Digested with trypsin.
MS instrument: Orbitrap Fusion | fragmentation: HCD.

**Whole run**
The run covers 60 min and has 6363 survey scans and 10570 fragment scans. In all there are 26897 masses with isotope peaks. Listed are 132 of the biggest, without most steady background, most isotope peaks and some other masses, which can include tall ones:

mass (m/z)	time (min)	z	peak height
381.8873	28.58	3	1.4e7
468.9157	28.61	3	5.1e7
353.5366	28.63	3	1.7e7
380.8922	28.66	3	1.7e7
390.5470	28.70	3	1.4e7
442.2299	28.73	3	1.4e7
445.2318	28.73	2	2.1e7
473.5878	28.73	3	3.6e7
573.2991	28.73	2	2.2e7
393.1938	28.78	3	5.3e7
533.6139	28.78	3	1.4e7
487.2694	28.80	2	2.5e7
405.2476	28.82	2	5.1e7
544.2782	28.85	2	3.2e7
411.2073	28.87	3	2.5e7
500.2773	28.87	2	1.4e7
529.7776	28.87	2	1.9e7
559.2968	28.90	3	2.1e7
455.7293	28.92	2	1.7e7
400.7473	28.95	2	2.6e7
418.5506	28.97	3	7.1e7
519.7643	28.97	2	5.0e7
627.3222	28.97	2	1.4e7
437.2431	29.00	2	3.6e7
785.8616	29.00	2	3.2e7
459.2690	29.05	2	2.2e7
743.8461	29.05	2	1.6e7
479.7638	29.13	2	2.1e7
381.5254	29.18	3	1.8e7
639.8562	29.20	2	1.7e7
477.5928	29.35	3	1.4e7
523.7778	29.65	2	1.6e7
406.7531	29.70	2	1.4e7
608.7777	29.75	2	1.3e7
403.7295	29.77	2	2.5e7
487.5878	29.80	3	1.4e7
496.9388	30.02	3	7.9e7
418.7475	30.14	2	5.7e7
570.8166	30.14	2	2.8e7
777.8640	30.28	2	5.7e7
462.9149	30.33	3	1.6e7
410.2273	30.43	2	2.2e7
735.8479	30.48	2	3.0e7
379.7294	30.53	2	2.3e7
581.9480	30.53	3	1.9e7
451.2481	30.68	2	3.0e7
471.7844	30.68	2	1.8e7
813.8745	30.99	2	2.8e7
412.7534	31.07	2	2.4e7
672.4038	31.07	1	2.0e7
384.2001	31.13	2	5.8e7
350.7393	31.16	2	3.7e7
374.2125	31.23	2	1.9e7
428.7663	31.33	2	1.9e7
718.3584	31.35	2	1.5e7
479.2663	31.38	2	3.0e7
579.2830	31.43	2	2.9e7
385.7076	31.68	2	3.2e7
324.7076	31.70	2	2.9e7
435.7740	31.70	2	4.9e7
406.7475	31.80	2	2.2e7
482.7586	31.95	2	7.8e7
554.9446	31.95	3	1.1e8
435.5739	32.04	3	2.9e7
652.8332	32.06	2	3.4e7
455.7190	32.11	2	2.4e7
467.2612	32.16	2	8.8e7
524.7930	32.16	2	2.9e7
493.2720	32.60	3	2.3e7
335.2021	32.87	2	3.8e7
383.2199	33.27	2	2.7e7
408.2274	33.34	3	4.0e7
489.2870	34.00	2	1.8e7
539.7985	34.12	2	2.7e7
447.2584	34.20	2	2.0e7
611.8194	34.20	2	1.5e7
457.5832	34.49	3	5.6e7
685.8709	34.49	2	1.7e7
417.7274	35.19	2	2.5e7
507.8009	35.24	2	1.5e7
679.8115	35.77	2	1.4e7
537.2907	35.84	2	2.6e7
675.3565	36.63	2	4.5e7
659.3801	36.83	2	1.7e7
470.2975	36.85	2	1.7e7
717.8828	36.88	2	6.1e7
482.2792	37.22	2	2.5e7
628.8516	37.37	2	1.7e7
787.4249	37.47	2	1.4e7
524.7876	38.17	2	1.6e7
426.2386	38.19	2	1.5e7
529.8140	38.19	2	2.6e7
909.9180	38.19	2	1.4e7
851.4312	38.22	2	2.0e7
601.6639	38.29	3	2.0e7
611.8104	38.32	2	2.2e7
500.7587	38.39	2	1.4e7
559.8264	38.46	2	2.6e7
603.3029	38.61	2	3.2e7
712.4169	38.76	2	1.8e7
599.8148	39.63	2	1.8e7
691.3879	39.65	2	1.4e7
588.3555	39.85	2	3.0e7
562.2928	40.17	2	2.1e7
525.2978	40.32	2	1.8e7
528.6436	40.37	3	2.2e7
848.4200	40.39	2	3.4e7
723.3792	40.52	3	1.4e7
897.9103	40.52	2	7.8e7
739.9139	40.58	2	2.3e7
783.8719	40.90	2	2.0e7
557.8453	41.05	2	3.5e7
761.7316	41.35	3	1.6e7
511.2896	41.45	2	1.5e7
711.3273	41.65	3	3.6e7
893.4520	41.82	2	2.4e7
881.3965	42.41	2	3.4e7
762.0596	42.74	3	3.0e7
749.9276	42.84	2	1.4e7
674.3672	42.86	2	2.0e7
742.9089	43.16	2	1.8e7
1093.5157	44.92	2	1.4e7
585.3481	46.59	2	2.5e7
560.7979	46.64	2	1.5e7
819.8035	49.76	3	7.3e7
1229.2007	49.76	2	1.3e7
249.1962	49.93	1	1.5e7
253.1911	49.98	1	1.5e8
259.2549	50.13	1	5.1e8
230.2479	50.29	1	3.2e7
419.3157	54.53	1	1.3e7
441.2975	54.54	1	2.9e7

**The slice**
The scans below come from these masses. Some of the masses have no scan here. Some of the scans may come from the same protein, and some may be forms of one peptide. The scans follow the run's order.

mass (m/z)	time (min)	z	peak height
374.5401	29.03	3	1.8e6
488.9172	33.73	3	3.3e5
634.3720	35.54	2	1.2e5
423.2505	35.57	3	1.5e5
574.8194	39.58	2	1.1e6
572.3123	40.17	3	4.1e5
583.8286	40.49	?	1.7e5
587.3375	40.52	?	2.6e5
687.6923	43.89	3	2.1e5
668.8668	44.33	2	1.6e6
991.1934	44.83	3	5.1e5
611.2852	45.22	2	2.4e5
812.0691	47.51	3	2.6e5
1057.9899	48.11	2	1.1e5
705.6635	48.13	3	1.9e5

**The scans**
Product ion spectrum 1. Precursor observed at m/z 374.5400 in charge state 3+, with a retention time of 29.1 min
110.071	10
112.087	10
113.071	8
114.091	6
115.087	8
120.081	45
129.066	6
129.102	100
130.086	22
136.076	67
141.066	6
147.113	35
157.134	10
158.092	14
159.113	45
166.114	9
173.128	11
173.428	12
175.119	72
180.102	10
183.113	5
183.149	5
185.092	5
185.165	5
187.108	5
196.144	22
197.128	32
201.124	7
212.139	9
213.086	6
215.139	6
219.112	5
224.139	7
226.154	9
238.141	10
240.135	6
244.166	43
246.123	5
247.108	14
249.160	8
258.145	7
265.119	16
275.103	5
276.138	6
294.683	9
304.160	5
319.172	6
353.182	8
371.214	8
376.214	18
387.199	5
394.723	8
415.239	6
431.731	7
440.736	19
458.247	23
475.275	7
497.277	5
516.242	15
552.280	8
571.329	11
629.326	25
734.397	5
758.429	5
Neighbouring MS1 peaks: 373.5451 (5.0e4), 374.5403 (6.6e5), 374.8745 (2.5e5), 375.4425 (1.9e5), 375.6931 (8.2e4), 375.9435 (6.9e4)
Candidate sequences:
- QLEYLSGRR, firm
Ions assigned:
mz,ion
175.119,y1
136.076,imm Y
629.326,b5-H2O
458.247,y4-NH3
440.736,y7 2+
376.214,y6 2+
516.242,b4-H2O
158.092,y1-NH3
571.329,y5-NH3
238.141,y4 2+
112.087,imm R-NH3
294.683,y5 2+
166.114,y2 2+
371.214,y3-NH3
353.182,b3-H2O
431.731,y7-H2O 2+
475.275,y4
258.145,int. LSG
224.139,b2-H2O
240.135,int. LSG-H2O
734.397,y6-NH3
497.277,y8 2+

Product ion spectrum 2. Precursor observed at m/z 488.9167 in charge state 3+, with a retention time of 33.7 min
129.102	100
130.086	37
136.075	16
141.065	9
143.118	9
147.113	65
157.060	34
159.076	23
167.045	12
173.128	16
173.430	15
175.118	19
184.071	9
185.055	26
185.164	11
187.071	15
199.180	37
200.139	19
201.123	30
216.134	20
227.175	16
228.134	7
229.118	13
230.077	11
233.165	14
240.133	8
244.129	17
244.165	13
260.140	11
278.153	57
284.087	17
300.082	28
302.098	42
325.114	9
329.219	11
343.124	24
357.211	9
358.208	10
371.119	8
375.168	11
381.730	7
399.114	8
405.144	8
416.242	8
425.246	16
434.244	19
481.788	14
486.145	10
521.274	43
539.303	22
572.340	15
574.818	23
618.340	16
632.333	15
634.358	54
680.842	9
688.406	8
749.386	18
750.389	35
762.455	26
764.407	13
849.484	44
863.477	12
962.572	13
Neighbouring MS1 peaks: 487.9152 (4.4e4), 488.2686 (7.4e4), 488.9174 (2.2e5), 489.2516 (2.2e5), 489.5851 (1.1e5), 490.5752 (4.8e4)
Candidate sequences:
- SNDAN[+0.9840]LSKLSGVMK, firm
Ions assigned:
mz,ion
129.102,y1-H2O
147.113,y1
278.153,y2
634.358,y6
849.484,y8
521.274,y5
302.098,int. DAN[+0.9840]
130.086,y1-NH3
201.123,int. LS
300.082,b3-NH3
762.455,y7
185.055,b2-NH3
159.076,int. DA-CO
574.818,y11 2+
539.303,y10 2+
216.134,int. SK
434.244,y4
244.129,int. SGV
425.246,y8 2+
173.128,int. LS-CO
187.071,int. DA
632.333,y12 2+
481.788,y9 2+
962.572,y9
229.118,int. N[+0.9840]L
329.219,int. LSK
230.077,int. ND
375.168,int. SGVM
260.140,y2-H2O
486.145,b5-NH3
680.842,y13-NH3 2+
357.211,int. LSGV
184.071,b2-H2O
371.119,b4-NH3
416.242,y8-H2O 2+
381.730,y7 2+

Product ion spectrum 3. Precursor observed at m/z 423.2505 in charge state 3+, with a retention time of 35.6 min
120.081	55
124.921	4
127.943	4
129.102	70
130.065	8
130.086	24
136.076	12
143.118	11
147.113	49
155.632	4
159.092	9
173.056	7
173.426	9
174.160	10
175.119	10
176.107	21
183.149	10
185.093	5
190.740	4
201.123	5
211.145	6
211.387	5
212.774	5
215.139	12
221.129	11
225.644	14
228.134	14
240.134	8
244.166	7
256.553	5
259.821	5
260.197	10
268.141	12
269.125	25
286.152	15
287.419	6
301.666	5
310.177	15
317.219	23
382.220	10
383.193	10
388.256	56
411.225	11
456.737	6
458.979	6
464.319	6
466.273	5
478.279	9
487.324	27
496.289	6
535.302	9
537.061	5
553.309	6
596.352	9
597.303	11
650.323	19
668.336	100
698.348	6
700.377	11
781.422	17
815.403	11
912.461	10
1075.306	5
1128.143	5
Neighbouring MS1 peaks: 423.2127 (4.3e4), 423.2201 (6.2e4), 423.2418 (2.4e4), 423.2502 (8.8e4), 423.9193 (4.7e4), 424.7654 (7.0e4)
Candidate sequences:
- ERPIGDLVAGLK, firm
Ions assigned:
mz,ion
668.336,b6
129.102,y1-H2O
388.256,y4
147.113,y1
487.324,y5
269.125,b2-NH3
130.086,y1-NH3
317.219,y3
650.323,b6-H2O
781.422,b7
286.152,b2
228.134,int. VAG
268.141,b2-H2O
383.193,int. PIGD
260.197,y2
183.149,int. PI-CO
478.279,b4-H2O
535.302,b5-H2O
240.134,b4-NH3 2+
173.056,int. GD
244.166,y5 2+
553.309,b5
496.289,b4
211.145,int. PI

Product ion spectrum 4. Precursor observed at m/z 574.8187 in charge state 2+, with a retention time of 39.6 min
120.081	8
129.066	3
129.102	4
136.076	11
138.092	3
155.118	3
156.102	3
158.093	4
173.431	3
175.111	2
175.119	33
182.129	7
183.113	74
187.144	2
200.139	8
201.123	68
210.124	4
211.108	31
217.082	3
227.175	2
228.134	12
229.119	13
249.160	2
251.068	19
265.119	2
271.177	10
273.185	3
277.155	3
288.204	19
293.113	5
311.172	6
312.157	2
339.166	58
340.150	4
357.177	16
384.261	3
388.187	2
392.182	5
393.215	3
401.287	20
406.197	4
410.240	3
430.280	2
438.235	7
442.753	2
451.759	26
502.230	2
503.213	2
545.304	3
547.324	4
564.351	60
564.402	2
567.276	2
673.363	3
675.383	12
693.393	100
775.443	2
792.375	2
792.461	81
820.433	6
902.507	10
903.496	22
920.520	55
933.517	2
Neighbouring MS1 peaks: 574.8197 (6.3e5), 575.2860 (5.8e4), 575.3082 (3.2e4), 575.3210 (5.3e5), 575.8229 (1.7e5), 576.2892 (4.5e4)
Candidate sequences:
- EVQVEYLLR, firm
Ions assigned:
mz,ion
693.393,y5
792.461,y6
201.123,a2
564.351,y4
339.166,b3-H2O
920.520,y7
175.119,y1
211.108,b2-H2O
451.759,y7-H2O 2+
903.496,y7-NH3
401.287,y3
288.204,y2
357.177,b3
229.119,b2
228.134,int. VQ
675.383,y5-H2O
136.076,imm Y
271.177,y2-NH3
902.507,y7-H2O
200.139,int. VQ-CO
438.235,b4-H2O
293.113,int. EY
392.182,int. VEY
340.150,b3-NH3
406.197,int. EYL
158.093,y1-NH3
547.324,y4-NH3
384.261,y3-NH3
277.155,int. YL
249.160,int. YL-CO
388.187,int. EYL-H2O
265.119,int. EY-CO
567.276,b5-H2O
227.175,int. LL

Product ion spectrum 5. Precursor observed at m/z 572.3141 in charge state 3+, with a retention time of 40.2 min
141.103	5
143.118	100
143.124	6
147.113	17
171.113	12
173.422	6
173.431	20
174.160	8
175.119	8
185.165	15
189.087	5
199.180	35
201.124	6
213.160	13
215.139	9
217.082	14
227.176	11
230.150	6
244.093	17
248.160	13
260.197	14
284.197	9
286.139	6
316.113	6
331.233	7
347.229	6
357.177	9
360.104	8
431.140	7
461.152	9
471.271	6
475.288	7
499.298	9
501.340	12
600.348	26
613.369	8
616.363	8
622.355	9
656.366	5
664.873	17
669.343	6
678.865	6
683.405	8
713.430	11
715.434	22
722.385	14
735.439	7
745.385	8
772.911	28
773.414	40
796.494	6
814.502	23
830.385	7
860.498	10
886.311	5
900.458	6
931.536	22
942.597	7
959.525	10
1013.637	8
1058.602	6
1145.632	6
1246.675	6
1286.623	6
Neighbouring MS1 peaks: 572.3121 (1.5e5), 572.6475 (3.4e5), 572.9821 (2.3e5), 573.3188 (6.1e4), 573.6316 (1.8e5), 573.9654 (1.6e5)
Candidate sequences:
- GITDEDAAKVVDGLALK, firm
Ions assigned:
mz,ion
143.118,a2
773.414,y15 2+ isotope
772.911,y15 2+
600.348,y12 2+
814.502,y8
715.434,y7
147.113,y1
664.873,y13 2+
217.082,int. TD
260.197,y2
722.385,y14 2+
171.113,b2
501.340,y5
215.139,int. IT
461.152,int. TDED
357.177,int. DGLA
616.363,y6
1013.637,y10
360.104,int. DED
942.597,y9
331.233,y3
431.140,int. DEDA
796.494,y8-H2O
316.113,int. EDA
286.139,int. DGL
656.366,y13-NH3 2+
189.087,int. TD-CO

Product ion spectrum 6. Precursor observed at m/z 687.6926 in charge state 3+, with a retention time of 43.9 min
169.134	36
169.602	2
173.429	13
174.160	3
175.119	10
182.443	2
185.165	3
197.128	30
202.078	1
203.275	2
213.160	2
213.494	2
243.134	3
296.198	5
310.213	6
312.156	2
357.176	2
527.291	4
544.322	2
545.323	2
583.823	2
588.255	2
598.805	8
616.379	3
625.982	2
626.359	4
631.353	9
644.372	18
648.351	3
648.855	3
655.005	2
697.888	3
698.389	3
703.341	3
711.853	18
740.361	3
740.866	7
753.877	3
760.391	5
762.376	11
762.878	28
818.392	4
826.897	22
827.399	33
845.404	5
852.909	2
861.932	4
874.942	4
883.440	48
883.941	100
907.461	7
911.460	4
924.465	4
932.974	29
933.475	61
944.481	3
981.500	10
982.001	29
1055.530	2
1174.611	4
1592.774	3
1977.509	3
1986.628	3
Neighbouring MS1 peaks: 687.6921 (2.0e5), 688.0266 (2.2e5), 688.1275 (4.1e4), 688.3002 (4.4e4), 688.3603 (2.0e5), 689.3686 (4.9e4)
Candidate sequences:
- VPVLETPEGPIFESNAIAR plus a sodium ion in place of a proton (+21.982 Da), site not determined, good
Ions assigned:
mz,ion
883.941,y16 2+ isotope
933.475,y17 2+ isotope
883.440,y16 2+
169.134,a2
827.399,y15 2+ isotope
197.128,b2
932.974,y17 2+
826.897,y15 2+
711.853,y13 2+
762.376,y14 2+
981.500,y18 2+
175.119,y1
631.353,y6
907.461,y8
310.213,int. PVL
296.198,b3
760.391,y7
1174.611,y11
818.392,y15-NH3 2+
527.291,y5-NH3
924.465,y17-NH3 2+
703.341,y13-NH3 2+
185.165,int. VL-CO
243.134,int. LE
544.322,y5
213.160,int. VL

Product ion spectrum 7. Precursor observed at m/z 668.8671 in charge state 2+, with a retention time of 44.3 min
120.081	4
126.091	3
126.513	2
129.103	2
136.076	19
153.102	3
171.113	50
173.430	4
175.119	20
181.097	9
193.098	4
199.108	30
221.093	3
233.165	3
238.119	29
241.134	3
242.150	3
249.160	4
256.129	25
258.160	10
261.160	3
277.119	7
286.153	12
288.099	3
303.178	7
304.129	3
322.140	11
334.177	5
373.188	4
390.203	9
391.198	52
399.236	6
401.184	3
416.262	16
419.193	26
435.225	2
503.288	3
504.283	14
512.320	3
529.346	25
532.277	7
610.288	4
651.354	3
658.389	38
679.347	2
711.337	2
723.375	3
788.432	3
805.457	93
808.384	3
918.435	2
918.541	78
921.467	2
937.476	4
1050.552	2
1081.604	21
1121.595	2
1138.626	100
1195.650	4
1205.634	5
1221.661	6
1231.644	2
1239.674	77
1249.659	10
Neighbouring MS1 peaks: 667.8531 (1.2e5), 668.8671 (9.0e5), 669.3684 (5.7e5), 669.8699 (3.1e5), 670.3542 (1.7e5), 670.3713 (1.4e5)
Candidate sequences:
- PTGYIFELIQR, firm
Ions assigned:
mz,ion
1138.626,y9
805.457,y6
918.541,y7
1239.674,y10
391.198,a4
171.113,a2
658.389,y5
199.108,b2
238.119,b3-H2O
419.193,b4
529.346,y4
256.129,b3
1081.604,y8
175.119,y1
136.076,imm Y
416.262,y3
504.283,a5
286.153,y2-NH3
322.140,int. TGY
181.097,b2-H2O
390.203,int. IFE
303.178,y2
532.277,b5
277.119,int. FE
399.236,y3-NH3
1221.661,y10-H2O
334.177,int. GYI
120.081,imm F
193.098,int. GY-CO
261.160,int. IF
788.432,y6-NH3
401.184,b4-H2O
651.354,a6
808.384,b7
242.150,int. IQ
221.093,int. GY
233.165,int. IF-CO
503.288,int. IFEL
304.129,int. TGY-H2O
512.320,y4-NH3
679.347,b6
921.467,b8
435.225,int. TGYI
1121.595,y9-NH3

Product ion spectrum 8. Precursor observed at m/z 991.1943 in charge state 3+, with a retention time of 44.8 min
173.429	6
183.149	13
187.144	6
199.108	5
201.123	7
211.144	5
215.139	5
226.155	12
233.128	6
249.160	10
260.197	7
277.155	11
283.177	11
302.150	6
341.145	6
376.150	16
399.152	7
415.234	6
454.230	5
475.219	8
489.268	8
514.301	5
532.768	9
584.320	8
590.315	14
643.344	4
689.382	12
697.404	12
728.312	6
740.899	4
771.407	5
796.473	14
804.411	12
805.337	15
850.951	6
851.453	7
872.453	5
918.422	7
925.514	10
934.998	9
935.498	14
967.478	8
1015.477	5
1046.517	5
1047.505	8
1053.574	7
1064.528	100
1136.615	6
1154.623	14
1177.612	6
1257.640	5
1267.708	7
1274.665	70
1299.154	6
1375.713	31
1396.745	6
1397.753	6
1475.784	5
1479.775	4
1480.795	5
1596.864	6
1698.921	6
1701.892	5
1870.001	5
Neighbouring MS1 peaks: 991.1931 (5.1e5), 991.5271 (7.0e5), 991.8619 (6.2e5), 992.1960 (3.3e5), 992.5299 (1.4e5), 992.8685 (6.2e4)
Candidate sequences:
- PKPGFLVEGQTIETVTPIPYDVTNDLK, firm
Ions assigned:
mz,ion
1064.528,y9
1274.665,y11
1375.713,y12
376.150,int. PYD
590.315,y5
1154.623,b11
183.149,int. PI-CO
804.411,y7
689.382,y6
226.155,b2
283.177,int. KPG
925.514,b9
532.768,y9 2+
475.219,int. PYDV
489.268,y4
1047.505,y9-NH3
967.478,y8
1267.708,b12
260.197,y2
1053.574,b10
201.123,int. TV
302.150,int. PGF
415.234,int. PGFL
1596.864,b15
1136.615,b11-H2O
1177.612,y10
1397.753,b13 isotope
1396.745,b13
187.144,int. TI-CO
1046.517,y9-H2O
514.301,int. PGFLV
211.144,int. PI
1257.640,y11-NH3
199.108,int. TP
215.139,int. TI
1479.775,b14-H2O
643.344,int. PGFLVE

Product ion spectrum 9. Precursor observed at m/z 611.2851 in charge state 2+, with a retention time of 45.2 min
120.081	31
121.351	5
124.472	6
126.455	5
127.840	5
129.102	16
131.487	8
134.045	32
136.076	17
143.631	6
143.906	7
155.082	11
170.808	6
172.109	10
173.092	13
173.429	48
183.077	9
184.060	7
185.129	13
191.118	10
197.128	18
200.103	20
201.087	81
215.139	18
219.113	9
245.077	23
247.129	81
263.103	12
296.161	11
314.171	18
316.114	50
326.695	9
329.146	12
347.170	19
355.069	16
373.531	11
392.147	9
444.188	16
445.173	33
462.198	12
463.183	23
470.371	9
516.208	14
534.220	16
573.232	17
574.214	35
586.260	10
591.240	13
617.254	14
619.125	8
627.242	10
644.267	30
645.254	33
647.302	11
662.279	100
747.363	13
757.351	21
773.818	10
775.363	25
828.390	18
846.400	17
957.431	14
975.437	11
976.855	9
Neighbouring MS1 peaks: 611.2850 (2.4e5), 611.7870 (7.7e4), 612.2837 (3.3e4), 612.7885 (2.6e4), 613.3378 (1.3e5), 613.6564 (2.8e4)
Candidate sequences:
- QAFDEAIAELD, firm
Ions assigned:
mz,ion
662.279,b6
247.129,y2
201.087,int. EA
316.114,int. DEA
574.214,b5-NH3
445.173,b4-NH3
645.254,b6-NH3
134.045,y1
120.081,imm F
644.267,b6-H2O
775.363,b7
245.077,int. DE
463.183,int. AFDE
757.351,b7-H2O
200.103,b2
347.170,b3
314.171,int. EAI
828.390,b8-H2O
846.400,b8
573.232,b5-H2O
444.188,b4-H2O
957.431,b9-H2O
185.129,int. AI
173.092,int. EA-CO
591.240,b5
747.363,a7
462.198,b4
263.103,int. FD
296.161,int. EAI-H2O
975.437,b9
172.109,a2
191.118,int. AF-CO
392.147,int. FDE
183.077,b2-NH3
219.113,int. AF

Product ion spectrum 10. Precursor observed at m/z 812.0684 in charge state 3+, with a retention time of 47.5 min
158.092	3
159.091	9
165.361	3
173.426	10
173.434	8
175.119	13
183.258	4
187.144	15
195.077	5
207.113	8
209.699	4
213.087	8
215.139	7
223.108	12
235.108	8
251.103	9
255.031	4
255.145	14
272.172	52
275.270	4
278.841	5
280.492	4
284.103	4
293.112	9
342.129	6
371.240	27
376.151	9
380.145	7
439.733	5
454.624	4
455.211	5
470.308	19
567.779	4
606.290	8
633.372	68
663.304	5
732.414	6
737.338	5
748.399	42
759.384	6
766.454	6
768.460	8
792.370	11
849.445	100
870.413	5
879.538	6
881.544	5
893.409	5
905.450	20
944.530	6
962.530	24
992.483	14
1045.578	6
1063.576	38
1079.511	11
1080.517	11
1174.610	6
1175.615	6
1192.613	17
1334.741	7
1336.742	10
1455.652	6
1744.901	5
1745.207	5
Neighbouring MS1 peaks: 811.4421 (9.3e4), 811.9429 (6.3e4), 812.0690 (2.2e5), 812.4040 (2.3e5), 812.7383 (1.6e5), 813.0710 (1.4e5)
Candidate sequences:
- FSQKDWLSSYETLTDYVVPR, firm
Ions assigned:
mz,ion
849.445,y7
633.372,y5
272.172,y2
748.399,y6
1063.576,y9
371.240,y3
962.530,y8
905.450,b7
470.308,y4
1192.613,y10
187.144,int. TL-CO
992.483,b8
255.145,y2-NH3
175.119,y1
223.108,int. SY-CO
1080.517,b9 isotope
792.370,b6
1079.511,b9
251.103,int. SY
293.112,int. YE
159.091,imm W
235.108,b2
207.113,a2
606.290,b5
215.139,int. TL
380.145,int. SYE
1175.615,y10-H2O isotope
1455.652,b12-NH3
1174.610,y10-H2O
158.092,y1-NH3

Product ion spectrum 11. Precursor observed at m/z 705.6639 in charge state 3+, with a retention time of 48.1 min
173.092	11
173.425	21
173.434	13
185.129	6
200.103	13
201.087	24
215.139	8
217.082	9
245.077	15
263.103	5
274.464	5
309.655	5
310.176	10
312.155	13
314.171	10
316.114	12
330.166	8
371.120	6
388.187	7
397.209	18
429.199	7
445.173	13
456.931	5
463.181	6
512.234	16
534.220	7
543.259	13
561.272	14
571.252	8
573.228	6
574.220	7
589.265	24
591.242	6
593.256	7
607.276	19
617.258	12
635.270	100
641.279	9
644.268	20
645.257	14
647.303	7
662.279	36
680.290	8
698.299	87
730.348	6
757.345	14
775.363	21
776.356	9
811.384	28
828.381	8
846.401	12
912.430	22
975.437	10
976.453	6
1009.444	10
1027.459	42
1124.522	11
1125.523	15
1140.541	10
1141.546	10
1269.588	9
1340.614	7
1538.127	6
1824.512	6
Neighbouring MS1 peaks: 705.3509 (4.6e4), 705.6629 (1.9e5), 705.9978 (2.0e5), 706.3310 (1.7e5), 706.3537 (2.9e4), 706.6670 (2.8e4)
Against scan 9, the neutral mass is about 893.41 Da heavier. The peaks in common include that scan's b2, b5, b6, b7, b8 and b9. Moved by the same mass: scan 9's y1 to 1027.459 (y9 here), y2 to 1140.541 (y10 here).
Candidate sequences:
- QAFDEAIAELDTLGEDSYK, firm
Ions assigned:
mz,ion
698.299,y6
1027.459,y9
662.279,b6
811.384,y7
201.087,int. EA
912.430,y8
775.363,b7
644.268,b6-H2O
397.209,y3
512.234,y4
245.077,int. DE
645.257,b6-NH3
757.345,b7-H2O
200.103,b2
445.173,b4-NH3
312.155,int. LDT-H2O
846.401,b8
316.114,int. DEA
173.092,int. EA-CO
1141.546,y10 isotope
314.171,int. EAI
1140.541,y10
310.176,y2
975.437,b9
1009.444,y9-H2O
217.082,int. DT
641.279,y5
1269.588,y11
215.139,int. TL
680.290,y6-H2O
330.166,int. LDT
828.381,b8-H2O
429.199,int. DEAI
574.220,b5-NH3
1340.614,y12
591.242,b5
573.228,b5-H2O
463.181,int. AFDE
185.129,int. AI
263.103,int. FD

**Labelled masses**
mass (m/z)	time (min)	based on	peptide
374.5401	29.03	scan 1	QLEYLSGRR
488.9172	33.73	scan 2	SNDAN[+0.9840]LSKLSGVMK
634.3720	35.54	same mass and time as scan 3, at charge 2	ERPIGDLVAGLK
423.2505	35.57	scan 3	ERPIGDLVAGLK
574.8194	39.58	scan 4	EVQVEYLLR
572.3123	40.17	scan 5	GITDEDAAKVVDGLALK
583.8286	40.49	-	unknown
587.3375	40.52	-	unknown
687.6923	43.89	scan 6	VPVLETPEGPIFESNAIAR with a sodium ion in place of a proton (+21.982 Da); the site is not settled
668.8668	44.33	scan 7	PTGYIFELIQR
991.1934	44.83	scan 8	PKPGFLVEGQTIETVTPIPYDVTNDLK
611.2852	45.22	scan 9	QAFDEAIAELD
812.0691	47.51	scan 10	FSQKDWLSSYETLTDYVVPR
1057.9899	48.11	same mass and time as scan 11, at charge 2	QAFDEAIAELDTLGEDSYK
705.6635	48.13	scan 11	QAFDEAIAELDTLGEDSYK